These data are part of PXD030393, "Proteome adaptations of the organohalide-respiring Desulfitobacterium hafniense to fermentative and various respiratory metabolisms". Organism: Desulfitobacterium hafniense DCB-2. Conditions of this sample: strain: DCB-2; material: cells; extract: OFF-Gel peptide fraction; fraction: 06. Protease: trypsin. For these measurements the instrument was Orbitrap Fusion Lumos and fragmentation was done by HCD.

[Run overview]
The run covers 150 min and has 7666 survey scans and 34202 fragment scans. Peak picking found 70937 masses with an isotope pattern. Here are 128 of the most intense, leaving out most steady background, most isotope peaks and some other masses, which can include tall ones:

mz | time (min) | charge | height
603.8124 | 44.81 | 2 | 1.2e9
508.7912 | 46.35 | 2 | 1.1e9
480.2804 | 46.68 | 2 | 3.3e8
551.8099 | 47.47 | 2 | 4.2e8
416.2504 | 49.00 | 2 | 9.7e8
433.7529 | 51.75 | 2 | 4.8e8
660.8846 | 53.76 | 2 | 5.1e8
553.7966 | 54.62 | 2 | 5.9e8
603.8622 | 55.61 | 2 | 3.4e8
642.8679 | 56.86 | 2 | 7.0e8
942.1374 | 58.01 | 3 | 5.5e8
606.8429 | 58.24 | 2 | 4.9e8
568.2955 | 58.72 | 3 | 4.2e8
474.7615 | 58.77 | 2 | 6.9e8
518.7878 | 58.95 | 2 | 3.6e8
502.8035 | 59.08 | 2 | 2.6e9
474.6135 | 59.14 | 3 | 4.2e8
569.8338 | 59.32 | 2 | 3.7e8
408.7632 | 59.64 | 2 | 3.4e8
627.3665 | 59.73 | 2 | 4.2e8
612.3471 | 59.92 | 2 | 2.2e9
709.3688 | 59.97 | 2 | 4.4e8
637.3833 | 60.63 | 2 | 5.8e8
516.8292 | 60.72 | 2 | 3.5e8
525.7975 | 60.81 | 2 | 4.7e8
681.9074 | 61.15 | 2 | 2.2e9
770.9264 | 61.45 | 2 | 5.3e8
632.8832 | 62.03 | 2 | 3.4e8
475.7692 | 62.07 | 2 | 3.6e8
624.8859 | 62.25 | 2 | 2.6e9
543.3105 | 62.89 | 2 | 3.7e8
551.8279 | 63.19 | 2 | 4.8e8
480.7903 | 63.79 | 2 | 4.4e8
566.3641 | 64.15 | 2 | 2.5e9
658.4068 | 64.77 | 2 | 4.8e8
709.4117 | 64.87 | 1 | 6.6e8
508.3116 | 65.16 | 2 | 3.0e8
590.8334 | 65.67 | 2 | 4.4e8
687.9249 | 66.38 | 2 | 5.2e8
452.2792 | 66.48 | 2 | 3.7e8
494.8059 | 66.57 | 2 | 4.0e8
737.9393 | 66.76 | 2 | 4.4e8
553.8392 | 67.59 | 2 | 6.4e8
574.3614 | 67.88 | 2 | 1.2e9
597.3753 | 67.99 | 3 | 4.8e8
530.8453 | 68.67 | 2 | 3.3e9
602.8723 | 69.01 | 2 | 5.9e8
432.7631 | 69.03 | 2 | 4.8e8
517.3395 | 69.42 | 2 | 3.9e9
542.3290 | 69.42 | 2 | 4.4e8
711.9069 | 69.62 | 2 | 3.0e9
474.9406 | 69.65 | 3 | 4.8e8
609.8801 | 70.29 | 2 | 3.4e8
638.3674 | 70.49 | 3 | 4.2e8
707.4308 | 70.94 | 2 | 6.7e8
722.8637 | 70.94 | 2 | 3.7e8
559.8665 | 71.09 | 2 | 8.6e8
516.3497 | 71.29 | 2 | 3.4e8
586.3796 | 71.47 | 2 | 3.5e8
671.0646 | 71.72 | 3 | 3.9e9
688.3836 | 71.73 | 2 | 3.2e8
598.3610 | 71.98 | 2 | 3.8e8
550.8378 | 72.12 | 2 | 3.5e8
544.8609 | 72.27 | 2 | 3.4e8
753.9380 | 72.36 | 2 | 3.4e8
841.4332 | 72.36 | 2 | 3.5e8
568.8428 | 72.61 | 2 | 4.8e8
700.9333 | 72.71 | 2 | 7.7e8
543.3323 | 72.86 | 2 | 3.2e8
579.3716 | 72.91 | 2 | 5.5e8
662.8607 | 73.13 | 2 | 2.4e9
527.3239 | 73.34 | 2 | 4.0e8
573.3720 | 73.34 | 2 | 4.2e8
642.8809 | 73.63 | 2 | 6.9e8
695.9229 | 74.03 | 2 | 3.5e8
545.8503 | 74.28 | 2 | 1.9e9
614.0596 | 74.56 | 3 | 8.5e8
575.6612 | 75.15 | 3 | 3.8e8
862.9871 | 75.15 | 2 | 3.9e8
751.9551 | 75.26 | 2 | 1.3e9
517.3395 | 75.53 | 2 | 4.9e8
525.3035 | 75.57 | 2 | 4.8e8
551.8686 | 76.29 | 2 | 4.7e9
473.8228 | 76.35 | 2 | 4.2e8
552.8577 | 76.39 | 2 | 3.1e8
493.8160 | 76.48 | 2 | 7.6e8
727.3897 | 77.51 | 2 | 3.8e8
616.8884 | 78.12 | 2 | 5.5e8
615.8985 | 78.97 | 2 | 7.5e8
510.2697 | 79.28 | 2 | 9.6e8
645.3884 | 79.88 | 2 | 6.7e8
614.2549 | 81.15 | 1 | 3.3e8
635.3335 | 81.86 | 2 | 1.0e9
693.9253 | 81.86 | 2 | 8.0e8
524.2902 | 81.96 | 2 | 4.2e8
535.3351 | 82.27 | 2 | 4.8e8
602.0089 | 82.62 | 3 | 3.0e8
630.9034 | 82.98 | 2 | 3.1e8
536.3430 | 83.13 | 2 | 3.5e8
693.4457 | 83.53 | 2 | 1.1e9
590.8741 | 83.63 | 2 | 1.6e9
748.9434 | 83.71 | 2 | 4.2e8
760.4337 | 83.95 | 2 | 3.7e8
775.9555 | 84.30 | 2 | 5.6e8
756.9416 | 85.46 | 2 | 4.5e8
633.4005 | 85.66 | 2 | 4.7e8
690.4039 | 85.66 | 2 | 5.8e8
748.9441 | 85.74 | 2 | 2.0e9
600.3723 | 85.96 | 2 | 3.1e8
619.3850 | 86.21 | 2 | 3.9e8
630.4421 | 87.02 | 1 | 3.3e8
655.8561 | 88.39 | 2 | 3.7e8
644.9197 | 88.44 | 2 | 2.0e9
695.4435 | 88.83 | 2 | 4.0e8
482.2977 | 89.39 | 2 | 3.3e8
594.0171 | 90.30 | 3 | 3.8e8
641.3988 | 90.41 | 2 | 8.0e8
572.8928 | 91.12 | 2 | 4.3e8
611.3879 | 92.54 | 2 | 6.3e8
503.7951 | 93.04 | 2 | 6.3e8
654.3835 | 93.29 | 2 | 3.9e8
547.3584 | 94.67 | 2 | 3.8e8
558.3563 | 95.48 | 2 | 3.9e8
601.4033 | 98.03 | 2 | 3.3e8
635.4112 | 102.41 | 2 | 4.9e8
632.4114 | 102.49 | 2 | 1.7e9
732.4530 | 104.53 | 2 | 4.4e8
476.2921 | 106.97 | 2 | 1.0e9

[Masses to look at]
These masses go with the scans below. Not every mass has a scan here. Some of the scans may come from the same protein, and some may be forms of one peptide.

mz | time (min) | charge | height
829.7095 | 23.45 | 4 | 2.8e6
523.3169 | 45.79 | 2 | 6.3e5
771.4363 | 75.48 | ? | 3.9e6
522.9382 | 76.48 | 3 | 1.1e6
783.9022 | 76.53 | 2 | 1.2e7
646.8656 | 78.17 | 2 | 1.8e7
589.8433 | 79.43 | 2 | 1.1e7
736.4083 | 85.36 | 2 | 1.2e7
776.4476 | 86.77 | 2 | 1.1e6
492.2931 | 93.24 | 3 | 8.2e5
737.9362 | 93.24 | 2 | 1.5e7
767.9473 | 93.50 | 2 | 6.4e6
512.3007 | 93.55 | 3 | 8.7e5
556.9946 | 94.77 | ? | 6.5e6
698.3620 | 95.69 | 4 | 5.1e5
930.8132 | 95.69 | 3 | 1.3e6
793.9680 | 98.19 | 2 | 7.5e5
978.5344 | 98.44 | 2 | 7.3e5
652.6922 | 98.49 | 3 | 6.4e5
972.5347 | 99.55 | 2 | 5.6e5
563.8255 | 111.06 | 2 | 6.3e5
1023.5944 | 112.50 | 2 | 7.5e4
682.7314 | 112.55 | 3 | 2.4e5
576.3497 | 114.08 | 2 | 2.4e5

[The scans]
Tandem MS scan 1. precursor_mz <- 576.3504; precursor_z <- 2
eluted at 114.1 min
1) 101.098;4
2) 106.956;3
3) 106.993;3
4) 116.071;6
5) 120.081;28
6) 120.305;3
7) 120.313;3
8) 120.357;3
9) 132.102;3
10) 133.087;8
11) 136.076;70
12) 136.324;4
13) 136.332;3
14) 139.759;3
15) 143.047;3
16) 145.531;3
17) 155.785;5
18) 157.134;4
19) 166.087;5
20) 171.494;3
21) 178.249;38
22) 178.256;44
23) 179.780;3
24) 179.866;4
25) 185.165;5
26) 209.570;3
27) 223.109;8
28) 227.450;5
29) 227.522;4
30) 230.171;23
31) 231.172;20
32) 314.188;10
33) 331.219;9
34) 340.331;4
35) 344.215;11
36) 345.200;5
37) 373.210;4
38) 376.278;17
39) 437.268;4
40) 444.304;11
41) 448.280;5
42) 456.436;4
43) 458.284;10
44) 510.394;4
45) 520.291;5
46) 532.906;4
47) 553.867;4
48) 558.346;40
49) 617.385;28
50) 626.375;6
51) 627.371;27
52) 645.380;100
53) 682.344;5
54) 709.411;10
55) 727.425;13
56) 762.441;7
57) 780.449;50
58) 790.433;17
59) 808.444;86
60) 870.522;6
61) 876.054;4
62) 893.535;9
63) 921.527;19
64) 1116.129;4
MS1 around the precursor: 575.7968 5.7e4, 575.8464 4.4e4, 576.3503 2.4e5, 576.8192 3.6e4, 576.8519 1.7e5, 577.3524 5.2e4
Top hit: (+229.16)-TLNSYIVL
How sure: 99%
Alternative assignments: none
Source protein: Beta-lactamase domain protein (Dhaf_1013, B8FYI6)
Fragment matches: y1 at 132.102, Imm-Y at 136.076, intact tag at 230.171, y2 at 231.172, b1 at 331.219, b2 at 444.304, b3 at 558.346, a4 at 617.385, b4-H2O at 627.371, b4 at 645.380, a5 at 780.449, b5-H2O at 790.433, b5 at 808.444, a6 at 893.535, b6 at 921.527

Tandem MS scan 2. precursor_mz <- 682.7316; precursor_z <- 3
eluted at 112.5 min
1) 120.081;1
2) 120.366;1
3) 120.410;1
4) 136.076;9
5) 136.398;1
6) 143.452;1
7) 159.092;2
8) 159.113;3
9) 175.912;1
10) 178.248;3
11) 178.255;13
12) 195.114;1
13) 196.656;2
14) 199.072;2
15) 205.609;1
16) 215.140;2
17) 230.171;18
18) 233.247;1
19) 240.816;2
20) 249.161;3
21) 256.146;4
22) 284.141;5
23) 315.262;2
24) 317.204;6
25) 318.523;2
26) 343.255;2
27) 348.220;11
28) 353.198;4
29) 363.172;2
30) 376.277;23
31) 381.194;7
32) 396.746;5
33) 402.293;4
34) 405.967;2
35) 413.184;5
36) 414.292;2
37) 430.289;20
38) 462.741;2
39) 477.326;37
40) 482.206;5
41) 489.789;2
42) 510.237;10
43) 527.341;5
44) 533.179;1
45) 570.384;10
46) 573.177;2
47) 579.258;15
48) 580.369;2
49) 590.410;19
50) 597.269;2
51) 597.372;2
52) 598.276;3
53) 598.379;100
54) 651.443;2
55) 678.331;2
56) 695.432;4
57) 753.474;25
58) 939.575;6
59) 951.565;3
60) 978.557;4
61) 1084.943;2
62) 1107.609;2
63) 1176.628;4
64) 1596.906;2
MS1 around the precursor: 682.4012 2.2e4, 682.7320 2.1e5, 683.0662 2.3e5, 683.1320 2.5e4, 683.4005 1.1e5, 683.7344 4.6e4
Top hit: (+229.16)-SLPAPPWESVYLTK(+229.16)
How sure: 99%
Alternative assignments: none
Source protein: Cytoplasmic chaperone TorD family protein (Dhaf_4691, B8FXT7)
Fragment matches: Imm-Y at 136.076, Imm-W at 159.092, PP internal at 195.114, LT internal at 215.140, intact tag at 230.171, PW-CO internal at 256.146, PW internal at 284.141, b1 at 317.204, y1 at 376.277, PPW internal at 381.194, a2 at 402.293, PWE internal at 413.184, b2 at 430.289, y2 at 477.326, PPWE internal at 510.237, b3 at 527.341, a4 at 570.384, b4-H2O at 580.369, y3 at 590.410, PPWES internal at 597.269, b4 at 598.379, PAPPWE internal at 678.331, b5 at 695.432, y4 at 753.474, y6 at 939.575, b7 at 978.557, b8 at 1107.609, b9-H2O at 1176.628

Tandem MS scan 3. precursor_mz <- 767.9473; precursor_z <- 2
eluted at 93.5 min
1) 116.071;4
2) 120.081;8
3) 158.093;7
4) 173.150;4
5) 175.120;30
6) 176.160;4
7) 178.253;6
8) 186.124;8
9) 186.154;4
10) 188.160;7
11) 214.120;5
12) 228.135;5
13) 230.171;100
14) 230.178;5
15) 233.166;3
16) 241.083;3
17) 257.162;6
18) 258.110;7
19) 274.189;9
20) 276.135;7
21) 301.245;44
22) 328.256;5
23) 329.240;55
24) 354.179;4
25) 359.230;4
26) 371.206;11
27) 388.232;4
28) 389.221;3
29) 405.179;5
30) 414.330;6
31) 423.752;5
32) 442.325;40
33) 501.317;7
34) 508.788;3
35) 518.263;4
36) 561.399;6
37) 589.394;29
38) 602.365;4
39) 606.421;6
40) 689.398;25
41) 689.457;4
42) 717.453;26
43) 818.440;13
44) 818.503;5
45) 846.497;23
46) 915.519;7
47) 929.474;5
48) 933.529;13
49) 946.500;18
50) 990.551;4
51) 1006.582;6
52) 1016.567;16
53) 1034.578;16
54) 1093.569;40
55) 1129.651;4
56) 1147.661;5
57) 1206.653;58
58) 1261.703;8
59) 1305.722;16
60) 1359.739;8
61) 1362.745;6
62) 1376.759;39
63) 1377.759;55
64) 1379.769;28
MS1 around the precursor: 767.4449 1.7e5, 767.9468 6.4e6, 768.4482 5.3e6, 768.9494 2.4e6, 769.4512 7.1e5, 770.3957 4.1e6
Top hit: (+229.16)-VLFQESTLNVR
How sure: 99%
Alternative assignments: none
Source protein: Cytoplasmic chaperone TorD family protein (Dhaf_4691, B8FXT7)
Fragment matches: Imm-F at 120.081, y1-NH3 at 158.093, y1 at 175.120, NV-CO internal at 186.124, NV internal at 214.120, LN internal at 228.135, intact tag at 230.171, y2-NH3 at 257.162, QE internal at 258.110, y2 at 274.189, FQ internal at 276.135, a1 at 301.245, b1 at 329.240, y3-NH3 at 371.206, y3 at 388.232, LFQ internal at 389.221, FQE internal at 405.179, a2 at 414.330, b2 at 442.325, y4 at 501.317, LFQE internal at 518.263, a3 at 561.399, b3 at 589.394, y5 at 602.365, y6 at 689.398, a4 at 689.457, b4 at 717.453, y7 at 818.440, a5 at 818.503, b5 at 846.497, b6-H2O at 915.519, y8-NH3 at 929.474, b6 at 933.529, y8 at 946.500, a7 at 1006.582, b7-H2O at 1016.567, b7 at 1034.578, y9 at 1093.569, b8-H2O at 1129.651, b8 at 1147.661, y10 at 1206.653, b9 at 1261.703

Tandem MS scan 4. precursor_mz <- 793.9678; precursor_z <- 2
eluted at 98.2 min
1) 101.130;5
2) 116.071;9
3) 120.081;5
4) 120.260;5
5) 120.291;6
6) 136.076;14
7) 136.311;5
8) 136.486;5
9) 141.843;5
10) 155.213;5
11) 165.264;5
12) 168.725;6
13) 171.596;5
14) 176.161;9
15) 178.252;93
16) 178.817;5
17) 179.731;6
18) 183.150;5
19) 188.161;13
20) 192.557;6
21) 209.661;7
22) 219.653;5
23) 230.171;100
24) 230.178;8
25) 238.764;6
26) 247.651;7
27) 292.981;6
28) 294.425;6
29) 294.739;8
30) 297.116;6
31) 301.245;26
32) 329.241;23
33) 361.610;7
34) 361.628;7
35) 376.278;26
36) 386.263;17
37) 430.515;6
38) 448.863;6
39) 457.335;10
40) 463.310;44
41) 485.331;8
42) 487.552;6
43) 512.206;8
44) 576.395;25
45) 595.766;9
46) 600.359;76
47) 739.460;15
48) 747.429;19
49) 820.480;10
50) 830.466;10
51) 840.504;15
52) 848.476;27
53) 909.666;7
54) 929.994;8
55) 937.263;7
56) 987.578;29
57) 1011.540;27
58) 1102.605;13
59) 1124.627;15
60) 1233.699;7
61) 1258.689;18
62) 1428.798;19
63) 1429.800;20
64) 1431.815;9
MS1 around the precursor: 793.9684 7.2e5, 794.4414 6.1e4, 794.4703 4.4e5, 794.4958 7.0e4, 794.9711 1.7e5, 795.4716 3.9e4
Top hit: (+229.16)-VGVDFTYISK(+229.16)
How sure: 99%
Alternative assignments: none
Source protein: Transcriptional regulator, XRE family (Dhaf_0650, B8FVS9)
Fragment matches: Imm-F at 120.081, Imm-Y at 136.076, intact tag at 230.171, a1 at 301.245, b1 at 329.241, y1 at 376.278, b2 at 386.263, a3 at 457.335, y2 at 463.310, b3 at 485.331, y3 at 576.395, b4 at 600.359, y4 at 739.460, b5 at 747.429, a6 at 820.480, b6-H2O at 830.466, y5 at 840.504, b6 at 848.476, y6 at 987.578, b7 at 1011.540, y7 at 1102.605, b8 at 1124.627, y9 at 1258.689

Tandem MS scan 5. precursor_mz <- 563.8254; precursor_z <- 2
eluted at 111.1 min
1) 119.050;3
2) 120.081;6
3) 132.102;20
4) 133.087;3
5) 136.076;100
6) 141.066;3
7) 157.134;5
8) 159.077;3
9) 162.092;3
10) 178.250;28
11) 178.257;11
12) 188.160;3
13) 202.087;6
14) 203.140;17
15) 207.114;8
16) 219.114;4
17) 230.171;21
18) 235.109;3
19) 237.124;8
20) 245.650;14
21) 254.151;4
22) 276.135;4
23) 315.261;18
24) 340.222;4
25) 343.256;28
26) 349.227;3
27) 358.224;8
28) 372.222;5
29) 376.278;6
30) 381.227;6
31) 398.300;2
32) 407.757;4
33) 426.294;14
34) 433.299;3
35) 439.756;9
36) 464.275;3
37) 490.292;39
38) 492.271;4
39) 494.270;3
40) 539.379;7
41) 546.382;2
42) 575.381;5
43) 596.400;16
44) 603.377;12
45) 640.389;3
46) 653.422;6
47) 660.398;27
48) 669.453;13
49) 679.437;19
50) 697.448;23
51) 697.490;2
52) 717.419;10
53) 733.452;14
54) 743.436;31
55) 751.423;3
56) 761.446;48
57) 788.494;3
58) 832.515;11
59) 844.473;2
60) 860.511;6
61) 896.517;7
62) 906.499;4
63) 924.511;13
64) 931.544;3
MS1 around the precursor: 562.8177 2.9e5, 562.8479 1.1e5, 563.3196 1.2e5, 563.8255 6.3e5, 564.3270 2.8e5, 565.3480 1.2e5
Top hit: (+229.16)-IM(+15.99)LGTYAL
How sure: 99%
Alternative assignments: none
Source protein: Glutamyl-tRNA(Gln) amidotransferase subunit A (gatA, B8FP46)
Fragment matches: y1 at 132.102, Imm-Y at 136.076, GT-H2O internal at 141.066, GT internal at 159.077, y2 at 203.140, YA-CO internal at 207.114, intact tag at 230.171, YA internal at 235.109, a1 at 315.261, b1 at 343.256, b2-CH4SO at 426.294, b2 at 490.292, b3-CH4SO at 539.379, a3 at 575.381, b4-CH4SO at 596.400, b3 at 603.377, b4 at 660.398, b5-CH4SO at 697.448, a5 at 733.452, b5-H2O at 743.436, b5 at 761.446, b6-CH4SO at 860.511, a6 at 896.517, b6-H2O at 906.499, b6 at 924.511, b7-CH4SO at 931.544

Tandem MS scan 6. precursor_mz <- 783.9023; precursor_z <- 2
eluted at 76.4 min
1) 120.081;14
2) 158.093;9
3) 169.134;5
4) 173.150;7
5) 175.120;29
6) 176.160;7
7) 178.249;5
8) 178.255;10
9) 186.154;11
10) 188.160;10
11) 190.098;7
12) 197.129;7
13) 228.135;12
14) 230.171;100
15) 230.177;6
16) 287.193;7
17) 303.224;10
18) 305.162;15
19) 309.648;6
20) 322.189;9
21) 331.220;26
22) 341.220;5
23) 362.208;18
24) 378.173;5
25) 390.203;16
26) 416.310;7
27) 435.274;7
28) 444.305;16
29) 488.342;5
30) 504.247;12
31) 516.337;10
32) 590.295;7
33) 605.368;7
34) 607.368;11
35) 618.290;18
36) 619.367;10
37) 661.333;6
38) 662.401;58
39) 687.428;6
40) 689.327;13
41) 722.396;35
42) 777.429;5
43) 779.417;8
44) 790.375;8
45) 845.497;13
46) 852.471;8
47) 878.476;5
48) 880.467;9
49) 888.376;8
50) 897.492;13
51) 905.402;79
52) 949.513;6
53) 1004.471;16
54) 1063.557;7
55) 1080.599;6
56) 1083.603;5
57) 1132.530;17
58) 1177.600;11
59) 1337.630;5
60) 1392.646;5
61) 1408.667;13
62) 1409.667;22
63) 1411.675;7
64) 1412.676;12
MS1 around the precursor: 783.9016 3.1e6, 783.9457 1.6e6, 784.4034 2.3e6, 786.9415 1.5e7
Top hit: (+229.16)-C(+57.02)NNATDVQIFR
How sure: 99%
Alternative assignments: none
Source protein: Transcriptional regulator, AbrB family (Dhaf_0065, B8FY29)
Fragment matches: Imm-F at 120.081, y1-NH3 at 158.093, y1 at 175.120, VQ internal at 228.135, intact tag at 230.171, y2-NH3 at 305.162, y2 at 322.189, VQI internal at 341.220, a1 at 362.208, b1 at 390.203, y3 at 435.274, b2 at 504.247, a3 at 590.295, b3 at 618.290, a4 at 661.333, y5 at 662.401, b4 at 689.327, y6 at 777.429, b5 at 790.375, y7 at 878.476, b6-NH3 at 888.376, b6 at 905.402, y8 at 949.513, b7 at 1004.471, y9 at 1063.557, b8 at 1132.530, y10 at 1177.600

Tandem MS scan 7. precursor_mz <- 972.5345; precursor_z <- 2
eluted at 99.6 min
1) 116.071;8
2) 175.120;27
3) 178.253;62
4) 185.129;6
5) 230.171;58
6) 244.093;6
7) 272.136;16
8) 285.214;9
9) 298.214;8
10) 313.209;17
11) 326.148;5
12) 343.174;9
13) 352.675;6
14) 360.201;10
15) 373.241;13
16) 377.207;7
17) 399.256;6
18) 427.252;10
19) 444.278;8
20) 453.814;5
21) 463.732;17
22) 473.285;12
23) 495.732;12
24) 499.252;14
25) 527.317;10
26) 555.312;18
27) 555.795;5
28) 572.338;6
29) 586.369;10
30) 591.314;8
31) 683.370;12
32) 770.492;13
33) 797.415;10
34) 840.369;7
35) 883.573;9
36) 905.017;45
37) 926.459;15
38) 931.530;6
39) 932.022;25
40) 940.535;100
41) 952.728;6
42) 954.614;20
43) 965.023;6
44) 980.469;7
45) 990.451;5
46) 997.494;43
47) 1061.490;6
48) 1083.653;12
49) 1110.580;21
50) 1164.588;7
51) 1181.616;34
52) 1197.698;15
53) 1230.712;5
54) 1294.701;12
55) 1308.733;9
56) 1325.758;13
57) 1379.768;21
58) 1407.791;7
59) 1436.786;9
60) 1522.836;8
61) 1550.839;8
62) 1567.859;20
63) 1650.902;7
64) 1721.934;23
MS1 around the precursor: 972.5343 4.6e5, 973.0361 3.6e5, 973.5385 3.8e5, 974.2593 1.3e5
Top hit: (+229.16)-M(+15.99)NQQNEAIAILLANR
How sure: 99%
Alternative assignments: none
Source protein: Cytoplasmic chaperone TorD family protein (Dhaf_4691, B8FXT7)
Fragment matches: y1 at 175.120, intact tag at 230.171, y2-NH3 at 272.136, IAI internal at 298.214, y3-NH3 at 343.174, y3 at 360.201, b1 at 377.207, b2-CH4SO at 427.252, y4 at 473.285, b3-CH4SO at 555.312, y5 at 586.369, a3 at 591.314, b4-CH4SO at 683.370, y7 at 770.492, b5-CH4SO at 797.415, y8 at 883.573, b6-CH4SO at 926.459, precursor-CH4SO^2+ at 940.535, y9 at 954.614, b6 at 990.451, b7-CH4SO at 997.494, b7 at 1061.490, y10 at 1083.653, b8-CH4SO at 1110.580, b9-CH4SO at 1181.616, y11 at 1197.698, b10-CH4SO at 1294.701, y12-NH3 at 1308.733, y12 at 1325.758, b11-CH4SO at 1407.791, y13-NH3 at 1436.786, y14-NH3 at 1550.839, y14 at 1567.859

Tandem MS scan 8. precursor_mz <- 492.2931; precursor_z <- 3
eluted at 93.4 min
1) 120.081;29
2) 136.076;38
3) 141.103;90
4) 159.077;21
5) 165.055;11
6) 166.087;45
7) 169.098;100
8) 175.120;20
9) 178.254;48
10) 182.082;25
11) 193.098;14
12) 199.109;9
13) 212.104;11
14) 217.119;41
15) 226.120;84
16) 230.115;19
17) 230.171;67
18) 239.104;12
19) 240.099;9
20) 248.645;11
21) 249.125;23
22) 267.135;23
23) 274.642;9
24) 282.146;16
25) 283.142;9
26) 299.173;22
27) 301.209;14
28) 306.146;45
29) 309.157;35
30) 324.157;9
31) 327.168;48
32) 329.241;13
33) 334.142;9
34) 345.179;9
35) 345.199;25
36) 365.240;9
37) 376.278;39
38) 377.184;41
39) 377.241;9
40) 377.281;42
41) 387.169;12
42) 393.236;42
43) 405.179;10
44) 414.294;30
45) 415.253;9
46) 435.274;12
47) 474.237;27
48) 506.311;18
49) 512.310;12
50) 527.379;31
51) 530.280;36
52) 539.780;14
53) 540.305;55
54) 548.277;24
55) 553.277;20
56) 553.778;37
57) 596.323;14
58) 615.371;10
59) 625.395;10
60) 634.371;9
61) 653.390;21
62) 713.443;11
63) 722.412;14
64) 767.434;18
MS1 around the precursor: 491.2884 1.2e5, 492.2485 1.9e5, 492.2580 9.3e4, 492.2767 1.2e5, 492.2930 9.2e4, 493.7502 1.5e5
Top hit: (+229.16)-AILADQQAFLR
How sure: 90%
Alternative assignments: none
Source protein: Cytoplasmic chaperone TorD family protein (Dhaf_4691, B8FXT7)
Fragment matches: Imm-F at 120.081, y1 at 175.120, intact tag at 230.171, b1 at 301.209, b2 at 414.294, y3 at 435.274, y4 at 506.311, b3 at 527.379, y5 at 634.371, b5 at 713.443

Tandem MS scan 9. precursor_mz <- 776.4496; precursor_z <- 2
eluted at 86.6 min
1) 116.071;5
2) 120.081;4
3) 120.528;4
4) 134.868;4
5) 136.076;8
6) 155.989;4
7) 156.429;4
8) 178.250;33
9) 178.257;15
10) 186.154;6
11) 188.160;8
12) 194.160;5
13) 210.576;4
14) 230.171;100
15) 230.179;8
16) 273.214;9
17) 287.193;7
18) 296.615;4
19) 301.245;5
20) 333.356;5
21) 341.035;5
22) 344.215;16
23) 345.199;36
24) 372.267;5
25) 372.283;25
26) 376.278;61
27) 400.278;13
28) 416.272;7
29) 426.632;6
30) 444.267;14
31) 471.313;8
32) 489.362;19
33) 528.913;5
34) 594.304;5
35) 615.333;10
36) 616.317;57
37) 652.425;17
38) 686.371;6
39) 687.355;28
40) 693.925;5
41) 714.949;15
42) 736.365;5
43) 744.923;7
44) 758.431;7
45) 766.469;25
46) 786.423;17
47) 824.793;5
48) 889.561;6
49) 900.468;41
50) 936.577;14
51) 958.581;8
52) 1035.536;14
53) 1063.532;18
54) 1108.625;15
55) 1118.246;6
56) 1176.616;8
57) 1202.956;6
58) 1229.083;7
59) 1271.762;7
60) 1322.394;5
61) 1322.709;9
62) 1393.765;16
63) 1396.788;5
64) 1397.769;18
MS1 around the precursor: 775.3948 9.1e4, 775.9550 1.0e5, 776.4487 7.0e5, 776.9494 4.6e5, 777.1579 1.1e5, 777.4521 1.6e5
Top hit: (+229.16)-N(+0.98)VGDAVNYIK(+229.16)
How sure: 98%
Alternative assignments: none
Source protein: Acyl carrier protein (acpP, B8FRS2)
Fragment matches: Imm-Y at 136.076, intact tag at 230.171, b1 at 345.199, y1 at 376.278, a2 at 416.272, b2 at 444.267, y2 at 489.362, b4 at 616.317, y3 at 652.425, b5 at 687.355, a6 at 758.431, y4 at 766.469, b6 at 786.423, b7 at 900.468, y6 at 936.577, a8 at 1035.536, b8 at 1063.532, y8 at 1108.625, b9 at 1176.616

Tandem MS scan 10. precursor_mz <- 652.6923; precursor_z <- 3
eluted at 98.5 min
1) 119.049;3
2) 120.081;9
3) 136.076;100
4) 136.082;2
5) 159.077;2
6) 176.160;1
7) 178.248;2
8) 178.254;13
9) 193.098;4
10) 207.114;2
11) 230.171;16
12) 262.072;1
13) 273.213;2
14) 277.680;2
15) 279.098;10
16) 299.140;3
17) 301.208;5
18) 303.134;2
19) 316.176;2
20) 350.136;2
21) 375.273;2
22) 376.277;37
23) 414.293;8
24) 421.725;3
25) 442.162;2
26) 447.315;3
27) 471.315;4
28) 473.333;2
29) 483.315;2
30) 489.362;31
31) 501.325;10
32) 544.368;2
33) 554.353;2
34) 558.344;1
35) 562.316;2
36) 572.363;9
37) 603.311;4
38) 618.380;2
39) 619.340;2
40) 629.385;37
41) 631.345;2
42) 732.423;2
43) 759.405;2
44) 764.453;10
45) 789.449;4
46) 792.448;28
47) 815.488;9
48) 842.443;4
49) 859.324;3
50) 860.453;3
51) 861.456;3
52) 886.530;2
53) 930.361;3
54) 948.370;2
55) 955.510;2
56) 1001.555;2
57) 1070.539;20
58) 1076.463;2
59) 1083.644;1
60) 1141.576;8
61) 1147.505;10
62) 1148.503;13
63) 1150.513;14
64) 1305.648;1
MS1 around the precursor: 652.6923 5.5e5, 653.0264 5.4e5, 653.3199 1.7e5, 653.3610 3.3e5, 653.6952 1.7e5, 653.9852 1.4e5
Top hit: (+229.16)-ALSAGYYDAYYLK(+229.16)
How sure: 99%
Alternative assignments: none
Source protein: Glutamyl-tRNA(Gln) amidotransferase subunit A (gatA, B8FP46)
Fragment matches: Imm-Y at 136.076, SA internal at 159.077, intact tag at 230.171, a1 at 273.213, YD internal at 279.098, b1 at 301.208, YDA internal at 350.136, y1 at 376.277, b2 at 414.293, YYD internal at 442.162, a3 at 473.333, b3-H2O at 483.315, y2 at 489.362, b3 at 501.325, a4 at 544.368, b4-H2O at 554.353, b4 at 572.363, b5 at 629.385, a6 at 764.453, b6 at 792.448, y4 at 815.488, y5 at 886.530, b7 at 955.510, y6 at 1001.555, b8 at 1070.539, b9 at 1141.576

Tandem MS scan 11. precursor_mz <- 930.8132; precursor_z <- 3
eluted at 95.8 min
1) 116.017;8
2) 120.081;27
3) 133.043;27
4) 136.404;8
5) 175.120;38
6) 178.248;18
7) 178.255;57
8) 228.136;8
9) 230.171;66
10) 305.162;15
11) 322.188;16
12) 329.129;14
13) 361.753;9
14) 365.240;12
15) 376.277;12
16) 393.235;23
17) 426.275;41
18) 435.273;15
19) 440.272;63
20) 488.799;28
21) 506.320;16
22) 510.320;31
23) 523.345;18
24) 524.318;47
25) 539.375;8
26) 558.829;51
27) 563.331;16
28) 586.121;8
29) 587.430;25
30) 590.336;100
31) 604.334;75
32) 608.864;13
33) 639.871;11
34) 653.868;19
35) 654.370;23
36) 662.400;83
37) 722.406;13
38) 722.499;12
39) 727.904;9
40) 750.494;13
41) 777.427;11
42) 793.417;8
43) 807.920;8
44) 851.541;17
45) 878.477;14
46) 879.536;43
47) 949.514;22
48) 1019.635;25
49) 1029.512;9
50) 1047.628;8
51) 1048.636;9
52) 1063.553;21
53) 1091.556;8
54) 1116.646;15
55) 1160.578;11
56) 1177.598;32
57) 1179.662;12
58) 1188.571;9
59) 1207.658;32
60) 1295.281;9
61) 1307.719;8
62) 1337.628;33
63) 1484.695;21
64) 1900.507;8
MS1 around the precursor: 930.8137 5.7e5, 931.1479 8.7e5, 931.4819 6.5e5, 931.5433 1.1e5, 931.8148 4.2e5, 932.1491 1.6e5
Compared with scan 6, this peptide measures about 1223.63 Da heavier. Recurring here: that scan's y2, y3, y5, y6, y7, y8, y9 and y10.
Top hit: (+229.16)-K(+229.16)YEPAC(+57.02)VFC(+57.02)NNATDVQIFR
How sure: 99%
Alternative assignments: none
Source protein: Transcriptional regulator, AbrB family (Dhaf_0065, B8FY29)
Fragment matches: Imm-F at 120.081, Imm-C(cam) at 133.043, y1 at 175.120, VQ internal at 228.136, intact tag at 230.171, y2-NH3 at 305.162, y2 at 322.188, PAC(+57.02) internal at 329.129, y3 at 435.273, b3^2+ at 440.272, b4^2+ at 488.799, b5^2+ at 524.318, y4 at 563.331, b1 at 587.430, b6^2+ at 604.334, b7^2+ at 653.868, b7^2+ 13C at 654.370, y5 at 662.400, a2 at 722.499, b2 at 750.494, y6 at 777.427, a3 at 851.541, y7 at 878.477, b3 at 879.536, y8 at 949.514, a5 at 1019.635, b5 at 1047.628, b5 13C at 1048.636, y9 at 1063.553, y10-NH3 at 1160.578, y10 at 1177.598, a6 at 1179.662, b6 at 1207.658, y11 at 1337.628, y12 at 1484.695

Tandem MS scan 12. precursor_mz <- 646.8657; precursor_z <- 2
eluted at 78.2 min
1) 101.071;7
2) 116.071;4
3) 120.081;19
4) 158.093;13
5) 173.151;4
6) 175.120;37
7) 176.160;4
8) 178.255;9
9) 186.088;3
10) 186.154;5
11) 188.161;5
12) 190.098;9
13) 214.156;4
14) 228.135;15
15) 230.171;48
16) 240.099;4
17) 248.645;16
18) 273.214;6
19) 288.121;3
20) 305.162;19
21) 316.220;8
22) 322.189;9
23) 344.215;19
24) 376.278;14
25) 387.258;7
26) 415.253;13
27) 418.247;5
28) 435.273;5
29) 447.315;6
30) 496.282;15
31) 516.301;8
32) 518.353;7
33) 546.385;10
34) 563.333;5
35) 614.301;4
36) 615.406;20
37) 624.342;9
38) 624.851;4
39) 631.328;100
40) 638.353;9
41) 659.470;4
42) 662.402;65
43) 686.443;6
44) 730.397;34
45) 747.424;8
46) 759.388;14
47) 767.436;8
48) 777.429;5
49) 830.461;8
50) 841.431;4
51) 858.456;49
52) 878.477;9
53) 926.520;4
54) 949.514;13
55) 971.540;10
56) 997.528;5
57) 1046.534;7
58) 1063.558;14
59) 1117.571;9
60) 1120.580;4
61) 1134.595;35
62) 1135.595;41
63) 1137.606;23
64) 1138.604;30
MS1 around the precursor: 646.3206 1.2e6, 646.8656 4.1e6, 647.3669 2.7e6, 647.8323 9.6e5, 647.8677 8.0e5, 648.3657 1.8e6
Compared with scan 6, the neutral mass is about 274.07 Da lighter. Shared peaks include that scan's y1, y2, y3, y5, y6, y7 and y8. Moved by the same mass: scan 6's b3 to 344.215 (b1 here), b4 to 415.253 (b2 here), b5 to 516.301 (b3 here), b6 to 631.328 (b4 here), b7 to 730.397 (b5 here).
Top hit: (+229.16)-NATDVQIFR
How sure: 99%
Alternative assignments: none
Source protein: Transcriptional regulator, AbrB family (Dhaf_0065, B8FY29)
Fragment matches: Imm-Q at 101.071, Imm-F at 120.081, y1-NH3 at 158.093, y1 at 175.120, VQ internal at 228.135, intact tag at 230.171, ATD internal at 288.121, y2-NH3 at 305.162, a1 at 316.220, y2 at 322.189, b1 at 344.215, a2 at 387.258, b2 at 415.253, y3-NH3 at 418.247, y3 at 435.273, b3 at 516.301, y4 at 563.333, b4-NH3 at 614.301, b4 at 631.328, precursor-NH3^2+ at 638.353, y5 at 662.402, b5 at 730.397, y6 at 777.429, a6 at 830.461, b6-NH3 at 841.431, b6 at 858.456, y7 at 878.477, y8 at 949.514, b7 at 971.540

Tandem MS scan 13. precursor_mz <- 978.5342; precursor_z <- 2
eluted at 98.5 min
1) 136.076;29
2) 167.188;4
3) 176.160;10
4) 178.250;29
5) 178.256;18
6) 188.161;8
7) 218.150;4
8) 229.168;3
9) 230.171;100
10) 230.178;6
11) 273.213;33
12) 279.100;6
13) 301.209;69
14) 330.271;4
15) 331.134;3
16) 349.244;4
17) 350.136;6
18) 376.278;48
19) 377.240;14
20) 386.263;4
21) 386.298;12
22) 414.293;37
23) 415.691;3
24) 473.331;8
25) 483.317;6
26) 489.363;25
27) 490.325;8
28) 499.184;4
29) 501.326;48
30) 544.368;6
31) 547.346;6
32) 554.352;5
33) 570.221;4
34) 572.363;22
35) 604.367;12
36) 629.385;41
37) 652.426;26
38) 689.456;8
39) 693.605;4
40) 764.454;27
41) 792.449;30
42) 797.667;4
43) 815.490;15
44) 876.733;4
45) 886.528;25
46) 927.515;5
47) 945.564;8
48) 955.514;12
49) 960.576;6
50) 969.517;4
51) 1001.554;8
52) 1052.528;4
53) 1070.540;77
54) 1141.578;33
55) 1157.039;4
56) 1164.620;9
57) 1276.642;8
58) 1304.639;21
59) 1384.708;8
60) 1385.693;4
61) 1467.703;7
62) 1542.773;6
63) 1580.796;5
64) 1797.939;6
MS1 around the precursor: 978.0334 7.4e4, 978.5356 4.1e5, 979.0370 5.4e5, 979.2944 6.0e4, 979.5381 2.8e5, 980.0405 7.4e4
Same neutral mass as scan 10, in a different charge state and at about the same time. Recurring here: that scan's b7, b8, b9, y1, y2, y4, y5 and y6.
Top hit: (+229.16)-ALSAGYYDAYYLK(+229.16)
How sure: 99%
Alternative assignments: none
Source protein: Glutamyl-tRNA(Gln) amidotransferase subunit A (gatA, B8FP46)
Fragment matches: Imm-Y at 136.076, intact tag at 230.171, a1 at 273.213, YD internal at 279.100, b1 at 301.209, YDA internal at 350.136, y1 at 376.278, a2 at 386.298, b2 at 414.293, a3 at 473.331, b3-H2O at 483.317, y2 at 489.363, GYYD internal at 499.184, b3 at 501.326, a4 at 544.368, b4-H2O at 554.352, b4 at 572.363, b5 at 629.385, y3 at 652.426, a6 at 764.454, b6 at 792.449, y4 at 815.490, y5 at 886.528, a7 at 927.515, b7 at 955.514, y6 at 1001.554, b8-H2O at 1052.528, b8 at 1070.540, b9 at 1141.578, y7 at 1164.620, a10 at 1276.642, b10 at 1304.639, y9 at 1384.708, b11 at 1467.703, y11 at 1542.773, b12 at 1580.796

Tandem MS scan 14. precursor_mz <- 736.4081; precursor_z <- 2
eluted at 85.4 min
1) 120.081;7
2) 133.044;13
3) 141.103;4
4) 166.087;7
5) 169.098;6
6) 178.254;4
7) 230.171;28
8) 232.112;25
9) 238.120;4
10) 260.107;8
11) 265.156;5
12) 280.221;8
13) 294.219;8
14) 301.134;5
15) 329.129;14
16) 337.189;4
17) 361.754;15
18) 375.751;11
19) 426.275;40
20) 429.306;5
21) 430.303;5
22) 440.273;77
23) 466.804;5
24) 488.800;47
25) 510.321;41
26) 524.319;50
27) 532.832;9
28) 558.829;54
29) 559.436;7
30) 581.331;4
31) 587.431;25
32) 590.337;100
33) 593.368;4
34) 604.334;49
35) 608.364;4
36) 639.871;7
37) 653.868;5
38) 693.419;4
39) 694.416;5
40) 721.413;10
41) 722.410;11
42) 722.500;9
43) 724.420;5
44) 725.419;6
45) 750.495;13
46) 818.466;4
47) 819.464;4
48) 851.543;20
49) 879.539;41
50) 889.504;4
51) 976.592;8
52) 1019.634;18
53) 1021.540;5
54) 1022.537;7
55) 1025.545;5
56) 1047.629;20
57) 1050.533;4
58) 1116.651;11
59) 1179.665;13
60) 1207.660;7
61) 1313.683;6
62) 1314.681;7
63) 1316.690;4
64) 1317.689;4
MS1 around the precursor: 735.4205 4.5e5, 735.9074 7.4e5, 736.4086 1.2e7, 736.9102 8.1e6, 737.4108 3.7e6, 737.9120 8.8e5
Against scan 11, the neutral mass is about 1318.62 Da lighter. Shared peaks include scan 11's b2, b3, b4^2+, b5, b5^2+, b6, b6^2+ and b7^2+.
Top hit: (+229.16)-K(+229.16)YEPAC(+57.02)VF
How sure: 99%
Alternative assignments: none
Source protein: Transcriptional regulator, AbrB family (Dhaf_0065, B8FY29)
Fragment matches: Imm-F at 120.081, Imm-C(cam) at 133.044, y1 at 166.087, intact tag at 230.171, y2 at 265.156, PAC(+57.02) internal at 329.129, b4^2+ at 488.800, b5^2+ at 524.319, a1 at 559.436, b1 at 587.431, b6^2+ at 604.334, b7^2+ at 653.868, a2 at 722.500, b2 at 750.495, a3 at 851.543, b3 at 879.539, b4 at 976.592, a5 at 1019.634, b5 at 1047.629, a6 at 1179.665, b6 at 1207.660

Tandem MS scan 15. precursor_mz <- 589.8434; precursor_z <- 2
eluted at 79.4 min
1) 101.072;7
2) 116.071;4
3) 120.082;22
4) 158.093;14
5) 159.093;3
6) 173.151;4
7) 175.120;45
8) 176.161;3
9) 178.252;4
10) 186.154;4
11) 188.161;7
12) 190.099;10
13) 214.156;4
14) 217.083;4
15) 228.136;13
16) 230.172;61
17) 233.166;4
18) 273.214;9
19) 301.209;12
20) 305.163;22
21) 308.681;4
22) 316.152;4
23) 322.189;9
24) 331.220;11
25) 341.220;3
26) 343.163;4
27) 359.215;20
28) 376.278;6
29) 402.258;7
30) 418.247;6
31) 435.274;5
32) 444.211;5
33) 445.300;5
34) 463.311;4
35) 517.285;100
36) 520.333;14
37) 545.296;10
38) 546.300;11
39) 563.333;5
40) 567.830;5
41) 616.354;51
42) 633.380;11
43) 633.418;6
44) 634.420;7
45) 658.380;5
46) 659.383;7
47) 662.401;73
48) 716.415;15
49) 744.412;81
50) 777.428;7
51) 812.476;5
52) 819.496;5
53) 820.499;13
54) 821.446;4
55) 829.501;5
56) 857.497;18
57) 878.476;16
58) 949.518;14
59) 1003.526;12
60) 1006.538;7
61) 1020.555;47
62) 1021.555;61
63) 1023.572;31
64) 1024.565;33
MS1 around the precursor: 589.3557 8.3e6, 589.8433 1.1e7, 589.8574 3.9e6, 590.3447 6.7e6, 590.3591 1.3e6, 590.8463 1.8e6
Compared with scan 12, the neutral mass is about 114.04 Da lighter. The peaks in common include scan 12's y1, y2, y3, y4, y5, y6 and y7. Shifted by that mass: that scan's b2 to 301.209 (b1 here), b3 to 402.258 (b2 here), b4 to 517.285 (b3 here), b5 to 616.354 (b4 here), b6 to 744.412 (b5 here).
Top hit: (+229.16)-ATDVQIFR
How sure: 99%
Alternative assignments: none
Source protein: Transcriptional regulator, AbrB family (Dhaf_0065, B8FY29)
Fragment matches: Imm-Q at 101.072, Imm-F at 120.082, y1-NH3 at 158.093, y1 at 175.120, TD internal at 217.083, VQ internal at 228.136, intact tag at 230.172, a1 at 273.214, b1 at 301.209, y2-NH3 at 305.163, TDV internal at 316.152, y2 at 322.189, VQI internal at 341.220, DVQ internal at 343.163, b2 at 402.258, y3-NH3 at 418.247, y3 at 435.274, TDVQ internal at 444.211, b3 at 517.285, y4 at 563.333, b4 at 616.354, y5 at 662.401, a5 at 716.415, b5 at 744.412, y6 at 777.428, a6 at 829.501, b6 at 857.497, y7 at 878.476

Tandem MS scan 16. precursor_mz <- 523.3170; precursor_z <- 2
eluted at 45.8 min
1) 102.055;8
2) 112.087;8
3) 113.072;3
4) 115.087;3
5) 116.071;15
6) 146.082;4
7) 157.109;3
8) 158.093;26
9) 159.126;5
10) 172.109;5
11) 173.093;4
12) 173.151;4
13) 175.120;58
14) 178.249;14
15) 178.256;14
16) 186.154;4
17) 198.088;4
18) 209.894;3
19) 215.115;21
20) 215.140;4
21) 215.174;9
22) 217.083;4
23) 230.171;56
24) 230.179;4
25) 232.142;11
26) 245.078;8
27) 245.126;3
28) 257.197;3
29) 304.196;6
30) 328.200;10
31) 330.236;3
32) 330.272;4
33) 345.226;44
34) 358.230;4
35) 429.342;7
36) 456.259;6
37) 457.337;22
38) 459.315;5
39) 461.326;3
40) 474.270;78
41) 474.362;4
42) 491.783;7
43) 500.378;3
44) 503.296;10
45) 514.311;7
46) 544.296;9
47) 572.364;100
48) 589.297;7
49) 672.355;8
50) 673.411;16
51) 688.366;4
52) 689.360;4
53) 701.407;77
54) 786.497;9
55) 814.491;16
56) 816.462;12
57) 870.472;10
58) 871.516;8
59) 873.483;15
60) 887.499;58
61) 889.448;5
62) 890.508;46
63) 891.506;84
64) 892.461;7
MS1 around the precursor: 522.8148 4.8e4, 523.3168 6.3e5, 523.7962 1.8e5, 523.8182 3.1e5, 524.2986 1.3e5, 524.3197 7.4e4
Top hit: K(+229.16)VDELGR
How sure: 80%
Alternative assignments: (+229.16)-KVDELGR (10%)
Same sequence; the site is what is uncertain.
Source protein: Transcriptional regulator, AbrB family (Dhaf_0065, B8FY29)
Fragment matches, taking the likeliest candidate: Imm-E at 102.055, Imm-R-NH3 at 112.087, y1-H2O at 157.109, y1-NH3 at 158.093, y1 at 175.120, y2-NH3 at 215.115, DE-CO internal at 217.083, intact tag at 230.171, y2 at 232.142, DE internal at 245.078, y3-NH3 at 328.200, a1 at 330.272, y3 at 345.226, a2 at 429.342, y4-H2O at 456.259, b2 at 457.337, y4 at 474.270, precursor-H2O^2+ at 514.311, b3 at 572.364, y5 at 589.297, a4 at 673.411, y6 at 688.366, b4 at 701.407, a5 at 786.497, b5 at 814.491, b6 at 871.516

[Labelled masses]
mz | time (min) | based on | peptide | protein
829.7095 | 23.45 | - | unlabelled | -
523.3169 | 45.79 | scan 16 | K(+229.16)VDELGR (site uncertain) | Transcriptional regulator, AbrB family (B8FY29)
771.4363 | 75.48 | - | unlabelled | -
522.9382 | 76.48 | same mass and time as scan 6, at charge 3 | (+229.16)-C(+57.02)NNATDVQIFR | Transcriptional regulator, AbrB family (B8FY29)
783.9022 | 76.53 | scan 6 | (+229.16)-C(+57.02)NNATDVQIFR | Transcriptional regulator, AbrB family (B8FY29)
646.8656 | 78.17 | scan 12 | (+229.16)-NATDVQIFR | Transcriptional regulator, AbrB family (B8FY29)
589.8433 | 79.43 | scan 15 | (+229.16)-ATDVQIFR | Transcriptional regulator, AbrB family (B8FY29)
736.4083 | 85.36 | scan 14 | (+229.16)-K(+229.16)YEPAC(+57.02)VF | Transcriptional regulator, AbrB family (B8FY29)
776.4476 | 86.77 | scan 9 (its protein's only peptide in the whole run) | (+229.16)-N(+0.98)VGDAVNYIK(+229.16) | acpP (rests on one peptide)
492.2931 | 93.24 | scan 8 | (+229.16)-AILADQQAFLR | Cytoplasmic chaperone TorD family protein (B8FXT7)
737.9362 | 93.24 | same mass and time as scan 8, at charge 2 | (+229.16)-AILADQQAFLR | Cytoplasmic chaperone TorD family protein (B8FXT7)
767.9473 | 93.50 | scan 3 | (+229.16)-VLFQESTLNVR | Cytoplasmic chaperone TorD family protein (B8FXT7)
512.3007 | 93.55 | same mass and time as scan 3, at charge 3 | (+229.16)-VLFQESTLNVR | Cytoplasmic chaperone TorD family protein (B8FXT7)
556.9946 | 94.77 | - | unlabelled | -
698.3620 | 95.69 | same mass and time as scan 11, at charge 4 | (+229.16)-K(+229.16)YEPAC(+57.02)VFC(+57.02)NNATDVQIFR | Transcriptional regulator, AbrB family (B8FY29)
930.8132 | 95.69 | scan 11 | (+229.16)-K(+229.16)YEPAC(+57.02)VFC(+57.02)NNATDVQIFR | Transcriptional regulator, AbrB family (B8FY29)
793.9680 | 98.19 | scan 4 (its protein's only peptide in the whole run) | (+229.16)-VGVDFTYISK(+229.16) | Transcriptional regulator, XRE family (B8FVS9) (rests on one peptide)
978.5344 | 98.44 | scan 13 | (+229.16)-ALSAGYYDAYYLK(+229.16) | gatA
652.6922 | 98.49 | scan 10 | (+229.16)-ALSAGYYDAYYLK(+229.16) | gatA
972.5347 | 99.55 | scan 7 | (+229.16)-M(+15.99)NQQNEAIAILLANR | Cytoplasmic chaperone TorD family protein (B8FXT7)
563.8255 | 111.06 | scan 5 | (+229.16)-IM(+15.99)LGTYAL | gatA
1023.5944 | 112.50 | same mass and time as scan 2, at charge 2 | (+229.16)-SLPAPPWESVYLTK(+229.16) | Cytoplasmic chaperone TorD family protein (B8FXT7)
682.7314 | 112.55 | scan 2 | (+229.16)-SLPAPPWESVYLTK(+229.16) | Cytoplasmic chaperone TorD family protein (B8FXT7)
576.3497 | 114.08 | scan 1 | (+229.16)-TLNSYIVL | Beta-lactamase domain protein (B8FYI6)

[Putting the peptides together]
- Scans 2, 3, 7 and 8: 4 peptides of Cytoplasmic chaperone TorD family protein (Dhaf_4691, B8FXT7). These scans cover residues 1-15, 96-109, 112-122 and 171-181 of its 228 residues.
- Scans 5, 10 and 13: 2 peptides of Glutamyl-tRNA(Gln) amidotransferase subunit A (gatA, B8FP46). These scans cover residues 359-377 of its 491 residues.
- Scans 6, 11, 12, 14, 15 and 16: 6 peptides of Transcriptional regulator, AbrB family (Dhaf_0065, B8FY29). These scans cover residues 9-15 and 47-65 of its 89 residues.